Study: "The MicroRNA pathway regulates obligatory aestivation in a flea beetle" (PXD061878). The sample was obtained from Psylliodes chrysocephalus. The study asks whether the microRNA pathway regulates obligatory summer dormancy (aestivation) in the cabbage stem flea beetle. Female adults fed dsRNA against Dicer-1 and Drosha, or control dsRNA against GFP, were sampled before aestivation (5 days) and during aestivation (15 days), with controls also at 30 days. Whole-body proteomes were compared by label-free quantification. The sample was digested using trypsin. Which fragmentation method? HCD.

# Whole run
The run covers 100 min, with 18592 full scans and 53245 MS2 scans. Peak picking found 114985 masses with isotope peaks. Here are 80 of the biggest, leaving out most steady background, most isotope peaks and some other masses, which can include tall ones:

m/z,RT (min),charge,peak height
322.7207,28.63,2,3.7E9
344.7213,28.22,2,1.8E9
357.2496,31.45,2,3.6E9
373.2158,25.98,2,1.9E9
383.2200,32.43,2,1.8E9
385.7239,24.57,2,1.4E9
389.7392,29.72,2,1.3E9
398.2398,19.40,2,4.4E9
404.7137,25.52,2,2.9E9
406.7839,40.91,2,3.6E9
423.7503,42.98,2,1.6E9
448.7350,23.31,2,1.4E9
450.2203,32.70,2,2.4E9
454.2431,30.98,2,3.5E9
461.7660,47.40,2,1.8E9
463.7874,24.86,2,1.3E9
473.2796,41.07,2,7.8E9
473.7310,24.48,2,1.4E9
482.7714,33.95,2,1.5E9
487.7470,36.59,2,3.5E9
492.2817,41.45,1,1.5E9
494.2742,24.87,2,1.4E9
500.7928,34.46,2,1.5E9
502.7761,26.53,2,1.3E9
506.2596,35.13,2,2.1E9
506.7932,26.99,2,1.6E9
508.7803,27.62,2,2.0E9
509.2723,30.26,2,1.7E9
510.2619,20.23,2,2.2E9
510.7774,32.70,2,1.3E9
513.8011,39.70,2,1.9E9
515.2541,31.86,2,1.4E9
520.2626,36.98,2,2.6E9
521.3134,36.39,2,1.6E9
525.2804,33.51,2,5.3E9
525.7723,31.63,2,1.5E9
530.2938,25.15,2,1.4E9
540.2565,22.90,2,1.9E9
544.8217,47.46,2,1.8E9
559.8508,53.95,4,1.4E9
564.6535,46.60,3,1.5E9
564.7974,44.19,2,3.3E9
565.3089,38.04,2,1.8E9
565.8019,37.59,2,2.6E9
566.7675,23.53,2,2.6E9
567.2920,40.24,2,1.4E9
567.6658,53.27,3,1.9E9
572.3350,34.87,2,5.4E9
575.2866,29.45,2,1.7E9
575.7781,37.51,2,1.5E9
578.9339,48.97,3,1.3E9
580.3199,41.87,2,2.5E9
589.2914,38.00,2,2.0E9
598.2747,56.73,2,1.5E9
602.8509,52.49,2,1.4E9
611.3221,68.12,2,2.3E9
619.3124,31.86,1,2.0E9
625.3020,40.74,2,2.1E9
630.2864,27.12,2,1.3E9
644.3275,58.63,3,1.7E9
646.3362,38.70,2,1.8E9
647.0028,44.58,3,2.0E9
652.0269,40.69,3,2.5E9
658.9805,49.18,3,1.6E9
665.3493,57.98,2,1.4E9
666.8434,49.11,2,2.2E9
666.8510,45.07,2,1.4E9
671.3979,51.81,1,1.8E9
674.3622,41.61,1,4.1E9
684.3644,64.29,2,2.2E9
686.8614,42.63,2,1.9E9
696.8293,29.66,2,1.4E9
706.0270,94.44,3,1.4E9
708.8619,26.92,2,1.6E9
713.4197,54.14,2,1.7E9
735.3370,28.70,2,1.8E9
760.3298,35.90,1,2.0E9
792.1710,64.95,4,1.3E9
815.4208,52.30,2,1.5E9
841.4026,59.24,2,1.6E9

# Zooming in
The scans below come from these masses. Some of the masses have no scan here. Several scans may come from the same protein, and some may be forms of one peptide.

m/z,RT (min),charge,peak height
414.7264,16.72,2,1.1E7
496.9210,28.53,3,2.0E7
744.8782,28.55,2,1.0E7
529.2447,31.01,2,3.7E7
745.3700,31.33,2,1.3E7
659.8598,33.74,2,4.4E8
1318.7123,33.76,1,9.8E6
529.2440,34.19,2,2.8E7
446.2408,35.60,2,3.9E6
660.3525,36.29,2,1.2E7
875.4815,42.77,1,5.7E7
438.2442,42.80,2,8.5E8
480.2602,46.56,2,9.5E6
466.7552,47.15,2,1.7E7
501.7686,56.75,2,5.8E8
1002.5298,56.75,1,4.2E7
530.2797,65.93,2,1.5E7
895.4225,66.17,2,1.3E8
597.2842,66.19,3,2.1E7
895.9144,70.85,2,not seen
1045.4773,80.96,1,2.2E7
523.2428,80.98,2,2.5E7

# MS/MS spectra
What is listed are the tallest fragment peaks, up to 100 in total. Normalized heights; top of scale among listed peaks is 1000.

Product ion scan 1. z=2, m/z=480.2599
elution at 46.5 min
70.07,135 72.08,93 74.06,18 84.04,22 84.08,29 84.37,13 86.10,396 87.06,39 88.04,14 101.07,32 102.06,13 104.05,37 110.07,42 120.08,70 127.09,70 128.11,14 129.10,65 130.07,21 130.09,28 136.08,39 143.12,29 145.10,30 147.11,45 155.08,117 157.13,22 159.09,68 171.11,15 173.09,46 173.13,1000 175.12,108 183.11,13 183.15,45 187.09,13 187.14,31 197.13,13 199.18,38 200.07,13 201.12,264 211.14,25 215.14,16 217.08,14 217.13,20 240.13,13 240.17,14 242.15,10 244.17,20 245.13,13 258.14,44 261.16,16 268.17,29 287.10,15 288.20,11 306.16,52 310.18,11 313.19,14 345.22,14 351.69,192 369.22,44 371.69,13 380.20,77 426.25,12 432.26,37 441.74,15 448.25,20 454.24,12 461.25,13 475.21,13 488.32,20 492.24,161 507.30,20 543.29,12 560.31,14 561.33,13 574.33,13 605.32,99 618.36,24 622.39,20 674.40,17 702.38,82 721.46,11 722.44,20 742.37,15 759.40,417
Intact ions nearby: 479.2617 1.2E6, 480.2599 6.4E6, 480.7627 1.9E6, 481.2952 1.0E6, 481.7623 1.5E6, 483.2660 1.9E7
Peak identities: 175.12 [y1 +R]; 306.16 [y2 +M]; 492.24 [y3 +W]; 605.32 [y4 +L]; 702.38 [y5 +P]; 351.69 [y5++]; 759.40 [y6 +G]; 380.20 [y6++]; 201.12 [b2 +SL]; 258.14 [b3 +G]; 475.21 [y3-NH3]; 742.37 [y6-NH3]; 371.69 [y6-NH3++]; 183.11 [b2-H2O]; 240.13 [b3-H2O]; 173.13 [a2]; 127.09 [internal GP-CO]; 143.12 [internal LG-CO]; 155.08 [internal GP]; 171.11 [internal LG]; 183.15 [internal PL-CO]; 211.14 [internal PL]; 268.17 [internal LGP]; 454.24 [internal GPLW]; 70.07 [imm P]; 86.10 [imm L/I]; 104.05 [imm M]; 159.09 [imm W]
Sequence: SLGPLWMR
Assignment confidence: 99%
Source protein: a variant or close relative of Phosphate carrier protein, mitochondrial (PSYICH_LOCUS10492, A0A9P0CVK1)

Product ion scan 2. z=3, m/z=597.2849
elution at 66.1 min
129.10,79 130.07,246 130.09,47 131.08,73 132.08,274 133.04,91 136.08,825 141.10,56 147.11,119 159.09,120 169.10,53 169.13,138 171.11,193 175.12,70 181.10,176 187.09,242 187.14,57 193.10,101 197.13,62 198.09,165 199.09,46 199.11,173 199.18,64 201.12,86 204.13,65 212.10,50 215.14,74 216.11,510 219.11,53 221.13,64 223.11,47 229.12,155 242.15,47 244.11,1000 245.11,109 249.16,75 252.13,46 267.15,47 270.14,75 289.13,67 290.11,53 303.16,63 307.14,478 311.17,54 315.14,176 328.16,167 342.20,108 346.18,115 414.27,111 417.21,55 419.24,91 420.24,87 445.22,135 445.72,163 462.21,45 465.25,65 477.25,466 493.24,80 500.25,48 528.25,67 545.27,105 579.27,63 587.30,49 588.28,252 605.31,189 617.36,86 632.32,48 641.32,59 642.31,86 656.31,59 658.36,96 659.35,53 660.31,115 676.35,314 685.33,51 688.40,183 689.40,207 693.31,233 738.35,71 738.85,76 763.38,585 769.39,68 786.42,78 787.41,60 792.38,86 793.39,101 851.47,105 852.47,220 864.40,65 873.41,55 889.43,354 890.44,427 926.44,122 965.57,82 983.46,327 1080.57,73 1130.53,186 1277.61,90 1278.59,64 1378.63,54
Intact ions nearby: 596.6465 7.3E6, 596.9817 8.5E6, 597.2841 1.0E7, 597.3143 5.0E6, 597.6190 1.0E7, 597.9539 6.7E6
Peak identities: 147.11 [y1 +K]; 307.14 [y2 +C[Carbamidomethyl]]; 477.25 [y4 +GL]; 605.31 [y5 +Q]; 303.16 [y5++]; 676.35 [y6 +A]; 763.38 [y7 +S]; 926.44 [y8 +Y]; 983.46 [y9 +G]; 1130.53 [y10 +F]; 738.35 [y13++ +PTF]; 244.11 [b2 +GW]; 315.14 [b3 +A]; 660.31 [b6 +PTF]; 864.40 [b8 +FG]; 129.10 [y1-H2O]; 130.09 [y1-NH3]; 289.13 [y2-H2O]; 290.11 [y2-NH3]; 588.28 [y5-NH3]; 216.11 [a2]; 632.32 [a6]; 141.10 [internal AP-CO]; 169.10 [internal AP]; 171.11 [internal GL]; 181.10 [internal PT-H2O]; 199.11 [internal PT]; 252.13 [internal APT-H2O]; 270.14 [internal APT]; 328.16 [internal PTF-H2O]; 346.18 [internal PTF]; 493.24 [internal PTFF]; 133.04 [imm C(cam)]; 136.08 [imm Y]; 159.09 [imm W]; 738.85 [y13++ iso1]
Sequence: GWAPTFFGYSAQGLC[Carbamidomethyl]K
Assignment confidence: 99%
Source protein: Phosphate carrier protein, mitochondrial (PSYICH_LOCUS10492, A0A9P0CVK1)

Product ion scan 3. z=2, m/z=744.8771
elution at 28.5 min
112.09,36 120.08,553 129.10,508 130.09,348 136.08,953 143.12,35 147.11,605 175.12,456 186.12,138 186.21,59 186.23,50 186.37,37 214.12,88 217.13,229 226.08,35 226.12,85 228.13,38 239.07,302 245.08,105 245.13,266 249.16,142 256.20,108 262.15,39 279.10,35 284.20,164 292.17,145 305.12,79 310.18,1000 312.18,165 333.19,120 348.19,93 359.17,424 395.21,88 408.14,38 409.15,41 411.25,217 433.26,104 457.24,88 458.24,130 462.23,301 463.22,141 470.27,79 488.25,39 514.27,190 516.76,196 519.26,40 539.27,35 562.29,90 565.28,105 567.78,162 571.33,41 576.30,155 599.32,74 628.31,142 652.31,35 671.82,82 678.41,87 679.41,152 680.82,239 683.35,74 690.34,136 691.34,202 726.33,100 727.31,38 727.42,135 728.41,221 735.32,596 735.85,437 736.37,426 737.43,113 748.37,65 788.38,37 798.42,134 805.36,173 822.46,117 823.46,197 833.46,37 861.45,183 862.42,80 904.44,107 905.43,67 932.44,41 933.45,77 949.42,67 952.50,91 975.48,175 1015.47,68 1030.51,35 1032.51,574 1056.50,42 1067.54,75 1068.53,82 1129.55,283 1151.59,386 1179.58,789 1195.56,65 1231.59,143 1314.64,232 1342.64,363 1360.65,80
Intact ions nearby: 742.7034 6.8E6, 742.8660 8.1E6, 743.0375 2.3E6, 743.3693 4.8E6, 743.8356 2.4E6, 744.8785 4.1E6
Peak identities: 147.11 [y1 +K]; 310.18 [y2 +Y]; 457.24 [y3 +F]; 514.27 [y4 +G]; 628.31 [y5 +N]; 798.42 [y7 +GL]; 1056.50 [y9 +EE]; 433.26 [b3 +IYR]; 562.29 [b4 +E]; 691.34 [b5 +E]; 748.37 [b6 +G]; 861.45 [b7 +L]; 975.48 [b8 +N]; 488.25 [b8++]; 1032.51 [b9 +G]; 516.76 [b9++]; 1179.58 [b10 +F]; 1342.64 [b11 +Y]; 671.82 [b11++]; 129.10 [y1-H2O]; 130.09 [y1-NH3]; 292.17 [y2-H2O]; 1195.56 [y10-NH3]; 1015.47 [b9-NH3]; 249.16 [a2]; 833.46 [a7]; 1151.59 [a10]; 1314.64 [a11]; 736.37 [p-NH3++]; 228.13 [internal LN]; 112.09 [imm R-NH3]; 120.08 [imm F]; 136.08 [imm Y]
Sequence: IYREEGLNGFYK
Assignment confidence: 99%
Source protein: Phosphate carrier protein, mitochondrial (PSYICH_LOCUS10492, A0A9P0CVK1)

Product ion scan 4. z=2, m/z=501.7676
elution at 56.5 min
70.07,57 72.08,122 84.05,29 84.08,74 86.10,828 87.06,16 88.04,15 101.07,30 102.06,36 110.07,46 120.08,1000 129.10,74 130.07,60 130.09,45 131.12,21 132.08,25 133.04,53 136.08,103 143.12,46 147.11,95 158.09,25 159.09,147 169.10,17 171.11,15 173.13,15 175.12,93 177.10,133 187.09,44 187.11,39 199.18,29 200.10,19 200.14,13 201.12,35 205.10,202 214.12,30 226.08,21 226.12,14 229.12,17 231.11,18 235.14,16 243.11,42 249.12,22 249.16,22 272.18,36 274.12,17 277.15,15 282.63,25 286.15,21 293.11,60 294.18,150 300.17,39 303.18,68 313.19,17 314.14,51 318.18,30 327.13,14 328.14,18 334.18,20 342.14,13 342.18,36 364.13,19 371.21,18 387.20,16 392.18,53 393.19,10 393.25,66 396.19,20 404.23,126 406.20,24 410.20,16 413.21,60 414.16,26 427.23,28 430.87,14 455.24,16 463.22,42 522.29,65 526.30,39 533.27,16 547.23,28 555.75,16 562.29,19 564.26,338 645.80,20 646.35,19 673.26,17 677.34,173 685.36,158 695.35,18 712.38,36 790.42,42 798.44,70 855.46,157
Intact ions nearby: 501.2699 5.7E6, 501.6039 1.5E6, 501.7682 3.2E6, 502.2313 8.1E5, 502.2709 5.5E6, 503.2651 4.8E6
Peak identities: 147.11 [y1 +K]; 294.18 [y2 +F]; 393.25 [y3 +V]; 522.29 [y4 +E]; 685.36 [y5 +Y]; 798.44 [y6 +L]; 855.46 [y7 +G]; 205.10 [b2 +FG]; 318.18 [b3 +L]; 129.10 [y1-H2O]; 130.09 [y1-NH3]; 277.15 [y2-NH3]; 334.18 [y5-H2O++]; 187.09 [b2-H2O]; 300.17 [b3-H2O]; 177.10 [a2]; 143.12 [internal GL-CO]; 171.11 [internal GL]; 293.11 [internal YE]; 392.18 [internal YEV]; 406.20 [internal LYE]; 463.22 [internal GLYE]; 72.08 [imm V]; 84.05 [imm E-H2O]; 84.08 [imm K-NH3]; 86.10 [imm L/I]; 102.06 [imm E]; 120.08 [imm F]; 136.08 [imm Y]
Sequence: FGLYEVFK
Assignment confidence: 99%
Source protein: Phosphate carrier protein, mitochondrial (PSYICH_LOCUS10492, A0A9P0CVK1)

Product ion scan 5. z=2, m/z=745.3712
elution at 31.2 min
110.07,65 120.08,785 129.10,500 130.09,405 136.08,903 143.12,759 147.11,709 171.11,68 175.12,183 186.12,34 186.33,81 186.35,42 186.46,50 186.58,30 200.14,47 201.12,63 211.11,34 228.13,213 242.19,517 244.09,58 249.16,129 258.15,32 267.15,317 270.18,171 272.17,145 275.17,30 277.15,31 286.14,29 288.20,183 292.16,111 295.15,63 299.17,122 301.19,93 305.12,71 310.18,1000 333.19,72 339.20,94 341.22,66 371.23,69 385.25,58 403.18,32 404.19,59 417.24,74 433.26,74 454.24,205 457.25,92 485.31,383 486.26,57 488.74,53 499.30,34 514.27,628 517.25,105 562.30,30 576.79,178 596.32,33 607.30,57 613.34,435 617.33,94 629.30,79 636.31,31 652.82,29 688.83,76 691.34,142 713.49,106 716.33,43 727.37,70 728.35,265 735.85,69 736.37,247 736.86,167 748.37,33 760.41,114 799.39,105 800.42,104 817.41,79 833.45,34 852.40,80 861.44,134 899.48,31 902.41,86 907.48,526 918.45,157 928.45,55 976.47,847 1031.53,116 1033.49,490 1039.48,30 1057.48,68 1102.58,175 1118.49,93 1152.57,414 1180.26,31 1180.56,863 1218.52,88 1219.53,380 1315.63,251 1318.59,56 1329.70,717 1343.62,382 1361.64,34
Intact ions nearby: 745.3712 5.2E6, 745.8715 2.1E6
Compared with scan 3, the neutral mass is about 0.99 Da heavier. The peaks in common include that scan's b4, b5, b6, b7, y1, y2, y3 and y4. Moved by the same mass, divided by the ion's charge: scan 3's b8 to 976.47, b8++ to 488.74, b9 to 1033.49, b9++ to 517.25, b10 to 1180.56.
Peak identities: 147.11 [y1 +K]; 310.18 [y2 +Y]; 457.25 [y3 +F]; 514.27 [y4 +G]; 629.30 [y5 +N[Deamidated]]; 799.39 [y7 +GL]; 928.45 [y8 +E]; 1057.48 [y9 +E]; 607.30 [y10++ +R]; 688.83 [y11++ +Y]; 277.15 [b2 +IY]; 433.26 [b3 +R]; 562.30 [b4 +E]; 691.34 [b5 +E]; 748.37 [b6 +G]; 861.44 [b7 +L]; 976.47 [b8 +N[Deamidated]]; 488.74 [b8++]; 1033.49 [b9 +G]; 517.25 [b9++]; 1180.56 [b10 +F]; 1343.62 [b11 +Y]; 129.10 [y1-H2O]; 130.09 [y1-NH3]; 292.16 [y2-H2O]; 1039.48 [y9-H2O]; 249.16 [a2]; 833.45 [a7]; 1152.57 [a10]; 1315.63 [a11]; 736.37 [p-H2O++]; 736.86 [p-NH3++]; 143.12 [internal GL-CO]; 171.11 [internal GL]; 286.14 [internal GLN[Deamidated]]; 120.08 [imm F]; 136.08 [imm Y]
Sequence: IYREEGLN[Deamidated]GFYK
Assignment confidence: 99%
Source protein: Phosphate carrier protein, mitochondrial (PSYICH_LOCUS10492, A0A9P0CVK1)

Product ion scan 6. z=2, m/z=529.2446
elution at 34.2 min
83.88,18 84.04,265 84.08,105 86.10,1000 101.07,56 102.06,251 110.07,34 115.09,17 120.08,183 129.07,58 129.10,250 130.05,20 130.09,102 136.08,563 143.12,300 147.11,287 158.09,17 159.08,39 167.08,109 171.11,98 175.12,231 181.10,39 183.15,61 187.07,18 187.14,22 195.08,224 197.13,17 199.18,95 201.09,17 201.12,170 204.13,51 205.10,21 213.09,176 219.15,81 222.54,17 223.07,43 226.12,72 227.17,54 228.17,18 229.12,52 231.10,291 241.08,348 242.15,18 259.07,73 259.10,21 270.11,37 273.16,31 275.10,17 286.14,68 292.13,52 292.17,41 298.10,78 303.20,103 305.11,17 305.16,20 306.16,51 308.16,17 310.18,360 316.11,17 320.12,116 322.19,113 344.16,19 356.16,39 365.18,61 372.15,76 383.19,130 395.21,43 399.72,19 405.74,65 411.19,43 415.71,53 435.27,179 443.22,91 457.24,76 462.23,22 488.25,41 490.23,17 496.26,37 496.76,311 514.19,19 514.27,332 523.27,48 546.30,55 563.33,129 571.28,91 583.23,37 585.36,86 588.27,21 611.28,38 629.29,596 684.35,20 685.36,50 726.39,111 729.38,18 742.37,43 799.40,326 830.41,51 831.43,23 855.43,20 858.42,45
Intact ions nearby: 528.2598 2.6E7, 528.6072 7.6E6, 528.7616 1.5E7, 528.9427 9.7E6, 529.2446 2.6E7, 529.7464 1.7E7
Against scan 5, this peptide measures about 432.25 Da lighter. Shared peaks include that scan's y1, y2, y3, y4, y5 and y7.
Peak identities: 147.11 [y1 +K]; 310.18 [y2 +Y]; 457.24 [y3 +F]; 514.27 [y4 +G]; 629.29 [y5 +N[Deamidated]]; 742.37 [y6 +L]; 799.40 [y7 +G]; 129.10 [y1-H2O]; 130.09 [y1-NH3]; 292.17 [y2-H2O]; 496.26 [y4-H2O]; 241.08 [b2-H2O]; 298.10 [b3-H2O]; 411.19 [b4-H2O]; 583.23 [b6-H2O]; 102.06 [a1]; 231.10 [a2]; 143.12 [internal GL-CO]; 159.08 [internal EG-CO]; 171.11 [internal GL]; 187.07 [internal EG]; 201.12 [internal LN[Deamidated]-CO]; 205.10 [internal GF]; 229.12 [internal LN[Deamidated]]; 286.14 [internal GLN[Deamidated]]; 320.12 [internal N[Deamidated]GF]; 84.04 [imm E-H2O]; 84.08 [imm K-NH3]; 86.10 [imm L/I]; 120.08 [imm F]; 136.08 [imm Y]
Sequence: EEGLN[Deamidated]GFYK
Assignment confidence: 99%
Source protein: Phosphate carrier protein, mitochondrial (PSYICH_LOCUS10492, A0A9P0CVK1)

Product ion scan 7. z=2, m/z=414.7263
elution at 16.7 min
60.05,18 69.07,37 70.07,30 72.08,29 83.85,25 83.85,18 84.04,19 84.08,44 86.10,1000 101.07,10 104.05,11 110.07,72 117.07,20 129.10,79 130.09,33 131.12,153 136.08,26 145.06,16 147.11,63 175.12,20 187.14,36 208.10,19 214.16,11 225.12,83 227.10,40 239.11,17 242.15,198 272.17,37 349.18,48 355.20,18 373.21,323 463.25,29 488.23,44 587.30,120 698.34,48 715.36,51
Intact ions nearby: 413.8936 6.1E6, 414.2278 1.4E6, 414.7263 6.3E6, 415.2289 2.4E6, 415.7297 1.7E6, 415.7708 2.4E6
Peak identities: 147.11 [y1 +K]; 373.21 [y3 +PE]; 488.23 [y4 +D]; 587.30 [y5 +V]; 715.36 [y6 +Q]; 242.15 [b2 +IQ]; 129.10 [y1-H2O]; 130.09 [y1-NH3]; 355.20 [y3-H2O]; 698.34 [y6-NH3]; 349.18 [y6-H2O++]; 225.12 [b2-NH3]; 214.16 [a2]; 227.10 [internal PE]; 70.07 [imm P]; 72.08 [imm V]; 84.04 [imm E-H2O]; 84.08 [imm K-NH3]; 86.10 [imm L/I]; 101.07 [imm Q]
Sequence: IQVDPEK
Assignment confidence: 99%
Source protein: Phosphate carrier protein, mitochondrial (PSYICH_LOCUS10492, A0A9P0CVK1)

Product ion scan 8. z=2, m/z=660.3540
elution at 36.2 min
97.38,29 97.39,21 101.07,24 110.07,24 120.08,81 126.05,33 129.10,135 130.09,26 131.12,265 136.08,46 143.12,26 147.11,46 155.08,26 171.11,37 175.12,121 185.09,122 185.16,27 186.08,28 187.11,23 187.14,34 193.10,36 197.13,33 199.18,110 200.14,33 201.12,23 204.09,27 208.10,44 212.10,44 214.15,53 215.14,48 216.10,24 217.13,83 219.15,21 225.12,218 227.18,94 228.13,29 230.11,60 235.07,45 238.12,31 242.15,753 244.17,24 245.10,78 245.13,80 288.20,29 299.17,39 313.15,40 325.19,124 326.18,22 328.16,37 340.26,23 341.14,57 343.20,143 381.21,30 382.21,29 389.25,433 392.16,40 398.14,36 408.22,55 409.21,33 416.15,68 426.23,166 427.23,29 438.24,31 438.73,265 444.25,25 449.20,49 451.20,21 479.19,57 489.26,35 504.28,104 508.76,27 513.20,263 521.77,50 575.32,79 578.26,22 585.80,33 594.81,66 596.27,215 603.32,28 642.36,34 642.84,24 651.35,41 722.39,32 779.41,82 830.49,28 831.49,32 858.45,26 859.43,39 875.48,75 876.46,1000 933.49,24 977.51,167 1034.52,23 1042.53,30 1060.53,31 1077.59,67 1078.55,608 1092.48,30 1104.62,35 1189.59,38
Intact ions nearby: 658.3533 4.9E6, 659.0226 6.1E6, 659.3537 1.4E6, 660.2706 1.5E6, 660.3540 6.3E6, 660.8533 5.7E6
Peak identities: 175.12 [y1 +R]; 288.20 [y2 +L]; 389.25 [y3 +T]; 504.28 [y4 +N[Deamidated]]; 575.32 [y5 +A]; 722.39 [y6 +F]; 779.41 [y7 +G]; 876.46 [y8 +P]; 438.73 [y8++]; 977.51 [y9 +T]; 489.26 [y9++]; 1078.55 [y10 +T]; 242.15 [b2 +IQ]; 343.20 [b3 +T]; 444.25 [b4 +T]; 858.45 [y8-H2O]; 859.43 [y8-NH3]; 1060.53 [y10-H2O]; 1189.59 [y11-NH3]; 594.81 [y11-H2O++]; 225.12 [b2-NH3]; 325.19 [b3-H2O]; 326.18 [b3-NH3]; 426.23 [b4-H2O]; 214.15 [a2]; 651.35 [p-H2O++]; 155.08 [internal PG]; 187.14 [internal TL-CO]; 197.13 [internal TL-H2O]; 212.10 [internal QT-H2O]; 215.14 [internal TL]; 230.11 [internal QT]; 101.07 [imm Q]; 120.08 [imm F]
Sequence: IQTTPGFAN[Deamidated]TLR
Assignment confidence: 99%
Source protein: Phosphate carrier protein, mitochondrial (PSYICH_LOCUS10492, A0A9P0CVK1)

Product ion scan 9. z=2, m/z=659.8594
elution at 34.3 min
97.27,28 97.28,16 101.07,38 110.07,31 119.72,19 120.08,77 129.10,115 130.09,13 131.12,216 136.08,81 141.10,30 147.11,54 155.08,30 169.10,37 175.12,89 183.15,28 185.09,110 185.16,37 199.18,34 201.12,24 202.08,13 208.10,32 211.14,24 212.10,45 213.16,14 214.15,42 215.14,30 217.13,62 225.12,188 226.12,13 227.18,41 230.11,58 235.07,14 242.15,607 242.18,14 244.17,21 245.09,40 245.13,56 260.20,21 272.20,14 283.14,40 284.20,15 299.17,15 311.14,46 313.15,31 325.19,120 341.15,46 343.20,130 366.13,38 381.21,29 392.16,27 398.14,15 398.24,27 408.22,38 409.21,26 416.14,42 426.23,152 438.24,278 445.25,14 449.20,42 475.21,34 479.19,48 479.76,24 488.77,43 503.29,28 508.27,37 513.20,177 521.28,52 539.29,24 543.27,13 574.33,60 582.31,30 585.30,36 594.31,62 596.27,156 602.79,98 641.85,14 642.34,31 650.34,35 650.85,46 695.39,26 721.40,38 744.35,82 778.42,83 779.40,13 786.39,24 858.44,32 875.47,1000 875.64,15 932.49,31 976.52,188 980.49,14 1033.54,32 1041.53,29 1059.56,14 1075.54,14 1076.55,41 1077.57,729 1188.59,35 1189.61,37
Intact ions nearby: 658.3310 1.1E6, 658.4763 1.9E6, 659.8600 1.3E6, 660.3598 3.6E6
Relative to scan 8, this peptide measures about 0.99 Da lighter. The peaks in common include scan 8's b2, b3 and y1. Shifted by that mass: that scan's y4 to 503.29, y5 to 574.33, y6 to 721.40, y7 to 778.42, y8 to 875.47.
Peak identities: 175.12 [y1 +R]; 503.29 [y4 +NTL]; 574.33 [y5 +A]; 721.40 [y6 +F]; 778.42 [y7 +G]; 875.47 [y8 +P]; 438.24 [y8++]; 976.52 [y9 +T]; 488.77 [y9++]; 1077.57 [y10 +T]; 242.15 [b2 +IQ]; 343.20 [b3 +T]; 858.44 [y8-NH3]; 479.76 [y9-H2O++]; 1059.56 [y10-H2O]; 1188.59 [y11-NH3]; 594.31 [y11-H2O++]; 225.12 [b2-NH3]; 325.19 [b3-H2O]; 426.23 [b4-H2O]; 214.15 [a2]; 650.85 [p-H2O++]; 155.08 [internal PG]; 212.10 [internal QT-H2O]; 215.14 [internal TL]; 230.11 [internal QT]; 101.07 [imm Q]; 120.08 [imm F]
Sequence: IQTTPGFANTLR
Assignment confidence: 99%
Source protein: Phosphate carrier protein, mitochondrial (PSYICH_LOCUS10492, A0A9P0CVK1)

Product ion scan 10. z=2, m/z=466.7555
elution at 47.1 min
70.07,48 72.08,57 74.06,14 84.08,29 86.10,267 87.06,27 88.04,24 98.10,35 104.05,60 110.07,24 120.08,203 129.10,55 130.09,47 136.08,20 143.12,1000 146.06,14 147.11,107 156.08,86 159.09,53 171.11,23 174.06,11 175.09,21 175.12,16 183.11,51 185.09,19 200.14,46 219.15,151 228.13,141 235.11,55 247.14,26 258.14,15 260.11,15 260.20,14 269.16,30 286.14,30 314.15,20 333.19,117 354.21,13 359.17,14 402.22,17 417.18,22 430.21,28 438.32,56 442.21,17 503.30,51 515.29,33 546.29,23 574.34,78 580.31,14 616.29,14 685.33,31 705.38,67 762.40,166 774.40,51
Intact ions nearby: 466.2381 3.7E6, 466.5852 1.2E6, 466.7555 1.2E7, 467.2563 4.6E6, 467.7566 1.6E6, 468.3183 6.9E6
Peak identities: 147.11 [y1 +K]; 333.19 [y2 +W]; 503.30 [y4 +GL]; 574.34 [y5 +A]; 705.38 [y6 +M]; 762.40 [y7 +G]; 171.11 [b1 +[Carbamidomethyl]-L]; 228.13 [b2 +G]; 359.17 [b3 +M]; 430.21 [b4 +A]; 129.10 [y1-H2O]; 130.09 [y1-NH3]; 143.12 [a1]; 200.14 [a2]; 402.22 [a4]; 260.11 [internal GMA]; 84.08 [imm K-NH3]; 86.10 [imm L/I]; 104.05 [imm M]; 159.09 [imm W]
Sequence: [Carbamidomethyl]-LGMAGLWK
Assignment confidence: 85%
Other candidates: other [15%]
Source protein: Phosphate carrier protein, mitochondrial (PSYICH_LOCUS10492, A0A9P0CVK1)

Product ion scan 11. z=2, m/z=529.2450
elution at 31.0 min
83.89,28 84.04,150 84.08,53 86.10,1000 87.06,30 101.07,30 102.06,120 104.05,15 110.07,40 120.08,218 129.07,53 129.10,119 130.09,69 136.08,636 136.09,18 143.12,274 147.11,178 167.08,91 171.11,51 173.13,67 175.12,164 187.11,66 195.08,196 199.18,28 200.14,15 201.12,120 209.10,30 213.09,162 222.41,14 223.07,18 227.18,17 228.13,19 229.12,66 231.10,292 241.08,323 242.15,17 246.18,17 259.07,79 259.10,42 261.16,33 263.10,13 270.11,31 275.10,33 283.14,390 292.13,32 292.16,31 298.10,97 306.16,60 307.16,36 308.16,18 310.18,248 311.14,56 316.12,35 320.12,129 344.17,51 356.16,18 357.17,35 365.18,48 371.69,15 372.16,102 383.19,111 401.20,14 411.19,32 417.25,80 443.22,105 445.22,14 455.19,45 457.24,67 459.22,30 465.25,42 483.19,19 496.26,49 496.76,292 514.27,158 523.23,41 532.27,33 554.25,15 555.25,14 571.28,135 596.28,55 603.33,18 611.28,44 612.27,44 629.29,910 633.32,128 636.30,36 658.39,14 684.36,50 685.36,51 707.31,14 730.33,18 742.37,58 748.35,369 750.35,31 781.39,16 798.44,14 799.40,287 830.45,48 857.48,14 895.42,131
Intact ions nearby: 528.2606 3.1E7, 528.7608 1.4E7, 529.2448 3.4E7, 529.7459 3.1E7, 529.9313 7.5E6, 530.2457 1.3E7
The same precursor as scan 6, but 3 min earlier. Recurring here: scan 6's y1, y2, y3, y4, y5, y6 and y7.
Peak identities: 147.11 [y1 +K]; 310.18 [y2 +Y]; 457.24 [y3 +F]; 514.27 [y4 +G]; 629.29 [y5 +N[Deamidated]]; 742.37 [y6 +L]; 371.69 [y6++]; 799.40 [y7 +G]; 316.12 [b3 +EEG]; 129.10 [y1-H2O]; 130.09 [y1-NH3]; 292.16 [y2-H2O]; 496.26 [y4-H2O]; 612.27 [y5-NH3]; 241.08 [b2-H2O]; 298.10 [b3-H2O]; 411.19 [b4-H2O]; 102.06 [a1]; 231.10 [a2]; 143.12 [internal GL-CO]; 171.11 [internal GL]; 201.12 [internal LN[Deamidated]-CO]; 229.12 [internal LN[Deamidated]]; 283.14 [internal FY-CO]; 311.14 [internal FY]; 320.12 [internal N[Deamidated]GF]; 483.19 [internal N[Deamidated]GFY]; 84.04 [imm E-H2O]; 84.08 [imm K-NH3]; 86.10 [imm L/I]; 120.08 [imm F]; 136.08 [imm Y]
Sequence: EEGLN[Deamidated]GFYK
Assignment confidence: 99%
Source protein: Phosphate carrier protein, mitochondrial (PSYICH_LOCUS10492, A0A9P0CVK1)

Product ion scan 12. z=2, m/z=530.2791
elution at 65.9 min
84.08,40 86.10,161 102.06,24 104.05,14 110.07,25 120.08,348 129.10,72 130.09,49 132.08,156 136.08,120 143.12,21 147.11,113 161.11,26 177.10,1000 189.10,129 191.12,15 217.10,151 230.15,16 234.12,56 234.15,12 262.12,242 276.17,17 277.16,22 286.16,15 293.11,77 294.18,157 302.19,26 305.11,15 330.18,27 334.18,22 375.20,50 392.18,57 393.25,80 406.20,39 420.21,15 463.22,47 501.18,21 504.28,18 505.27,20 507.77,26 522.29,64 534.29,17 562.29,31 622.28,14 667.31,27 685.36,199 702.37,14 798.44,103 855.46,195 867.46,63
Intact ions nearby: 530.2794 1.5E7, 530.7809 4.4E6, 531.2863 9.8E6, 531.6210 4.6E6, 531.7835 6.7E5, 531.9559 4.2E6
Compared with scan 4, the neutral mass is about 57.02 Da heavier. Recurring here: scan 4's y1, y2, y3, y4, y5, y6 and y7. Moved by the same mass: scan 4's b2 to 262.12, b3 to 375.20.
Peak identities: 147.11 [y1 +K]; 294.18 [y2 +F]; 393.25 [y3 +V]; 522.29 [y4 +E]; 685.36 [y5 +Y]; 798.44 [y6 +L]; 855.46 [y7 +G]; 262.12 [b2 +[Carbamidomethyl]-FG]; 375.20 [b3 +L]; 667.31 [b5 +YE]; 129.10 [y1-H2O]; 130.09 [y1-NH3]; 276.17 [y2-H2O]; 277.16 [y2-NH3]; 504.28 [y4-H2O]; 505.27 [y4-NH3]; 334.18 [y5-H2O++]; 177.10 [a1]; 234.12 [a2]; 293.11 [internal YE]; 392.18 [internal YEV]; 406.20 [internal LYE]; 463.22 [internal GLYE]; 84.08 [imm K-NH3]; 86.10 [imm L/I]; 102.06 [imm E]; 120.08 [imm F]; 136.08 [imm Y]
Sequence: [Carbamidomethyl]-FGLYEVFK
Assignment confidence: 90%
Source protein: Phosphate carrier protein, mitochondrial (PSYICH_LOCUS10492, A0A9P0CVK1)

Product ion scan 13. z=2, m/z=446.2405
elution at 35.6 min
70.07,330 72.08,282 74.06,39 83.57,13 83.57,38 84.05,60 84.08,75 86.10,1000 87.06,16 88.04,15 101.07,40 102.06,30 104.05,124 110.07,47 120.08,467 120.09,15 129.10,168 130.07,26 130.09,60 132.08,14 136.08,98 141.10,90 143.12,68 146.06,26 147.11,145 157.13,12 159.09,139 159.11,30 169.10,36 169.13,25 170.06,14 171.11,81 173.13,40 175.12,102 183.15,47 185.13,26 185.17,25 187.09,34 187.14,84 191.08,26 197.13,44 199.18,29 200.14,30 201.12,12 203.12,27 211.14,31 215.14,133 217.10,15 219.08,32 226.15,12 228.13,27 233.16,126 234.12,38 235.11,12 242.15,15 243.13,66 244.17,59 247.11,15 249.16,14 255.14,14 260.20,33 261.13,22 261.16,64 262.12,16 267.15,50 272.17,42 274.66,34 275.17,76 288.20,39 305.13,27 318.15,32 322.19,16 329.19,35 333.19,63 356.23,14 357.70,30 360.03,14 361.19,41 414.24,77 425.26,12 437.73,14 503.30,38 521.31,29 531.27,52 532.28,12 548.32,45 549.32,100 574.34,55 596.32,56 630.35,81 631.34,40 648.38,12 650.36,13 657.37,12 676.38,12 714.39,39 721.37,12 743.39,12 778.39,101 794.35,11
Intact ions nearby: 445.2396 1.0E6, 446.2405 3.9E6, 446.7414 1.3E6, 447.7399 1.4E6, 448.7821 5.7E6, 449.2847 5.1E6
Compared with scan 10, this peptide measures about 41.03 Da lighter. Recurring here: that scan's y1, y2, y4 and y5. Moved by the same mass: that scan's b3 to 318.15, y7 to 721.37 (y6 here).
Peak identities: 147.11 [y1 +K]; 333.19 [y2 +W]; 503.30 [y4 +GL]; 574.34 [y5 +A]; 721.37 [y6 +M[Oxidation]]; 361.19 [y6++]; 778.39 [y7 +G]; 171.11 [b2 +LG]; 318.15 [b3 +M[Oxidation]]; 129.10 [y1-H2O]; 130.09 [y1-NH3]; 657.37 [y6-CH4SO]; 329.19 [y6-CH4SO++]; 714.39 [y7-CH4SO]; 143.12 [a2]; 414.24 [p-CH4SO++]; 437.73 [p-NH3++]; 242.15 [internal AGL]; 84.08 [imm K-NH3]; 86.10 [imm L/I]; 104.05 [imm M]; 159.09 [imm W]
Sequence: LGM[Oxidation]AGLWK
Assignment confidence: 99%
Source protein: Phosphate carrier protein, mitochondrial (PSYICH_LOCUS10492, A0A9P0CVK1)

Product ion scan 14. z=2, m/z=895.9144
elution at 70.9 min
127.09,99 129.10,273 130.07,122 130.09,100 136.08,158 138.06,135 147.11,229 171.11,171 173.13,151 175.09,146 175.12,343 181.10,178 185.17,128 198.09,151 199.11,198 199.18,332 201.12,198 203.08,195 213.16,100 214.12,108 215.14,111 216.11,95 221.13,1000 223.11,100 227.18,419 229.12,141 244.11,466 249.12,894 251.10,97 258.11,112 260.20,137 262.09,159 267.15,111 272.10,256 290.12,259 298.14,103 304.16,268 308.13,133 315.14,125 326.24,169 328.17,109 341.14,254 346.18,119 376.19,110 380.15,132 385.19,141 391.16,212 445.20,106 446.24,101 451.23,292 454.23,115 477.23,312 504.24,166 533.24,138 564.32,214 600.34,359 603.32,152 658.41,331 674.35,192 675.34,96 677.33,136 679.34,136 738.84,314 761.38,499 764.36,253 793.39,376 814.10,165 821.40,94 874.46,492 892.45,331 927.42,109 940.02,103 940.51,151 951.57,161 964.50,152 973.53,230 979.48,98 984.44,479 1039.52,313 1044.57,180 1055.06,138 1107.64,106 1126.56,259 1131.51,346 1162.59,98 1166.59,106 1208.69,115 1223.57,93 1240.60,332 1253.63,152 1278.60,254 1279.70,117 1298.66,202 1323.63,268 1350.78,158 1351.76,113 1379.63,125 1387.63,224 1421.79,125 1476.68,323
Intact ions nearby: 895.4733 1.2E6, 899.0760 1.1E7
Against scan 2, the neutral mass is about 0.98 Da heavier. The peaks in common include that scan's b2, b3 and y1. Moved by the same mass: scan 2's y6 to 677.33, y7 to 764.36, y8 to 927.42, y9 to 984.44, y10 to 1131.51.
Peak identities: 147.11 [y1 +K]; 677.33 [y6]; 764.36 [y7 +S]; 927.42 [y8 +Y]; 984.44 [y9 +G]; 1131.51 [y10 +F]; 1278.60 [y11 +F]; 1379.63 [y12 +T]; 1476.68 [y13 +P]; 738.84 [y13++]; 244.11 [b2 +GW]; 315.14 [b3 +A]; 129.10 [y1-H2O]; 130.09 [y1-NH3]; 290.12 [y2-NH3]; 216.11 [a2]; 136.08 [imm Y]
Sequence: GWAPTFFGYSAQ[Deamidated]GLC[Carbamidomethyl]K
Assignment confidence: 95%
Source protein: Phosphate carrier protein, mitochondrial (PSYICH_LOCUS10492, A0A9P0CVK1)

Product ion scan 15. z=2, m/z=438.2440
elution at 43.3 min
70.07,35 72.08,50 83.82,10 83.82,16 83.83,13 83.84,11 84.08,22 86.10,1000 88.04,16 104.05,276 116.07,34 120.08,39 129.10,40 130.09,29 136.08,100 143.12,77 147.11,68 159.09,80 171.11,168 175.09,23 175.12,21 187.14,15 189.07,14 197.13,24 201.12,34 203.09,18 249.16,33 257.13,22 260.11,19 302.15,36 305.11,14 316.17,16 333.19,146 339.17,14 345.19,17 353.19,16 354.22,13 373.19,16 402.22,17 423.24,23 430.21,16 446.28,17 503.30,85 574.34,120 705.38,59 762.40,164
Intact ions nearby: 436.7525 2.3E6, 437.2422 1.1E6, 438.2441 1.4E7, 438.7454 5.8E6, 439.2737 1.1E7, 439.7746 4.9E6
Relative to scan 10, the neutral mass is about 57.02 Da lighter. The peaks in common include that scan's y1, y2, y4, y5, y6 and y7. Shifted by that mass: that scan's b2 to 171.11, b3 to 302.15, b4 to 373.19.
Peak identities: 147.11 [y1 +K]; 333.19 [y2 +W]; 446.28 [y3 +L]; 503.30 [y4 +G]; 574.34 [y5 +A]; 705.38 [y6 +M]; 353.19 [y6++]; 762.40 [y7 +G]; 171.11 [b2 +LG]; 302.15 [b3 +M]; 373.19 [b4 +A]; 430.21 [b5 +G]; 129.10 [y1-H2O]; 130.09 [y1-NH3]; 316.17 [y2-NH3]; 143.12 [a2]; 345.19 [a4]; 402.22 [a5]; 175.09 [internal MA-CO]; 189.07 [internal GM]; 203.09 [internal MA]; 260.11 [internal GMA]; 84.08 [imm K-NH3]; 86.10 [imm L/I]; 104.05 [imm M]; 159.09 [imm W]
Sequence: LGMAGLWK
Assignment confidence: 99%
Source protein: Phosphate carrier protein, mitochondrial (PSYICH_LOCUS10492, A0A9P0CVK1)

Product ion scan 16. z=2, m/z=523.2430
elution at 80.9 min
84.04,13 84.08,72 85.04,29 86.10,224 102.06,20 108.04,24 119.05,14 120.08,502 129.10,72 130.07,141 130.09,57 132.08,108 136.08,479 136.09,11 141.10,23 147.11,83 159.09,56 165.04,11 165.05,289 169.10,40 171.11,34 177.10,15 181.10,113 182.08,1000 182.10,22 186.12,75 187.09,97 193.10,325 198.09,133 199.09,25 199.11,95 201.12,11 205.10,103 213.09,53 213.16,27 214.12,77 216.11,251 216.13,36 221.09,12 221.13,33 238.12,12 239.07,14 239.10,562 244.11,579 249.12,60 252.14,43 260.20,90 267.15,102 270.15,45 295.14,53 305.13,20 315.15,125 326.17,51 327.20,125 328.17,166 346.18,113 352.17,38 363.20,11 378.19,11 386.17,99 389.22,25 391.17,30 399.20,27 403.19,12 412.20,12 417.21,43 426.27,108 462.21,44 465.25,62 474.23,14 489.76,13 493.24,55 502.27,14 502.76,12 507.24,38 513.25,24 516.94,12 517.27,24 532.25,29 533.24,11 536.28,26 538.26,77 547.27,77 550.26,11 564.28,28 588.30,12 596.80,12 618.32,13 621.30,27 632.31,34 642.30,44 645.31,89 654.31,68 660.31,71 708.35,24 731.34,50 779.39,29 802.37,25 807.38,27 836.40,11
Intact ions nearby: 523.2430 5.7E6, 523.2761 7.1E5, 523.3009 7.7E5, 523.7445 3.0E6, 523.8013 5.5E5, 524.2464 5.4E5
Against scan 2, this peptide measures about 744.36 Da lighter. Recurring here: that scan's b2, b3 and b6. Shifted by that mass: that scan's y8 to 182.08 (y1 here), y9 to 239.10 (y2 here), y10 to 386.17 (y3 here).
Peak identities: 182.08 [y1 +Y]; 239.10 [y2 +G]; 386.17 [y3 +F]; 533.24 [y4 +F]; 731.34 [y6 +PT]; 802.37 [y7 +A]; 244.11 [b2 +GW]; 315.15 [b3 +A]; 412.20 [b4 +P]; 513.25 [b5 +T]; 660.31 [b6 +F]; 807.38 [b7 +F]; 221.09 [y2-H2O]; 642.30 [b6-H2O]; 216.11 [a2]; 779.39 [a7]; 141.10 [internal AP-CO]; 169.10 [internal AP]; 171.11 [internal PT-CO]; 177.10 [internal FG-CO]; 181.10 [internal PT-H2O]; 199.11 [internal PT]; 205.10 [internal FG]; 221.13 [internal TF-CO]; 249.12 [internal TF]; 328.17 [internal PTF-H2O]; 346.18 [internal PTF]; 352.17 [internal FFG]; 493.24 [internal PTFF]; 120.08 [imm F]; 136.08 [imm Y]; 159.09 [imm W]
Sequence: GWAPTFFGY
Assignment confidence: 99%
Source protein: Phosphate carrier protein, mitochondrial (PSYICH_LOCUS10492, A0A9P0CVK1)

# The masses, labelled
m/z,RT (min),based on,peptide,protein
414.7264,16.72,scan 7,IQVDPEK,"Phosphate carrier protein, mitochondrial (A0A9P0CVK1)"
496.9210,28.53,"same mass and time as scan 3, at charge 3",IYREEGLNGFYK,"Phosphate carrier protein, mitochondrial (A0A9P0CVK1)"
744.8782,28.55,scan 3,IYREEGLNGFYK,"Phosphate carrier protein, mitochondrial (A0A9P0CVK1)"
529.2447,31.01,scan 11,EEGLN[Deamidated]GFYK,"Phosphate carrier protein, mitochondrial (A0A9P0CVK1)"
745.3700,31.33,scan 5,IYREEGLN[Deamidated]GFYK,"Phosphate carrier protein, mitochondrial (A0A9P0CVK1)"
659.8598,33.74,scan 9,IQTTPGFANTLR,"Phosphate carrier protein, mitochondrial (A0A9P0CVK1)"
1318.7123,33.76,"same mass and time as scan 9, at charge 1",IQTTPGFANTLR,"Phosphate carrier protein, mitochondrial (A0A9P0CVK1)"
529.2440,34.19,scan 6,EEGLN[Deamidated]GFYK,"Phosphate carrier protein, mitochondrial (A0A9P0CVK1)"
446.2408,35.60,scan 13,LGM[Oxidation]AGLWK,"Phosphate carrier protein, mitochondrial (A0A9P0CVK1)"
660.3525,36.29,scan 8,IQTTPGFAN[Deamidated]TLR,"Phosphate carrier protein, mitochondrial (A0A9P0CVK1)"
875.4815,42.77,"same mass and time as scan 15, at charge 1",LGMAGLWK,"Phosphate carrier protein, mitochondrial (A0A9P0CVK1)"
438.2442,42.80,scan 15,LGMAGLWK,"Phosphate carrier protein, mitochondrial (A0A9P0CVK1)"
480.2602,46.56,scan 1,SLGPLWMR,"a variant or close relative of Phosphate carrier protein, mitochondrial (A0A9P0CVK1)"
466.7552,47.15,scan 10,[Carbamidomethyl]-LGMAGLWK,"Phosphate carrier protein, mitochondrial (A0A9P0CVK1)"
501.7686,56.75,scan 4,FGLYEVFK,"Phosphate carrier protein, mitochondrial (A0A9P0CVK1)"
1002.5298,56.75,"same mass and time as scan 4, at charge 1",FGLYEVFK,"Phosphate carrier protein, mitochondrial (A0A9P0CVK1)"
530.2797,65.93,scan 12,[Carbamidomethyl]-FGLYEVFK,"Phosphate carrier protein, mitochondrial (A0A9P0CVK1)"
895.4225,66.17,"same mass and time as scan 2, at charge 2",GWAPTFFGYSAQGLC[Carbamidomethyl]K,"Phosphate carrier protein, mitochondrial (A0A9P0CVK1)"
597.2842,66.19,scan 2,GWAPTFFGYSAQGLC[Carbamidomethyl]K,"Phosphate carrier protein, mitochondrial (A0A9P0CVK1)"
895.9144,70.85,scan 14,GWAPTFFGYSAQ[Deamidated]GLC[Carbamidomethyl]K,"Phosphate carrier protein, mitochondrial (A0A9P0CVK1)"
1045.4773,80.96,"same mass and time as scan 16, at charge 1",GWAPTFFGY,"Phosphate carrier protein, mitochondrial (A0A9P0CVK1)"
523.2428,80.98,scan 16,GWAPTFFGY,"Phosphate carrier protein, mitochondrial (A0A9P0CVK1)"

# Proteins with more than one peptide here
- Scans 1, 2, 3, 4, 5, 6, 7, 8, 9, 10, 11, 12, 13, 14, 15 and 16: 9 peptides of Phosphate carrier protein, mitochondrial (PSYICH_LOCUS10492, A0A9P0CVK1) or of its close relatives.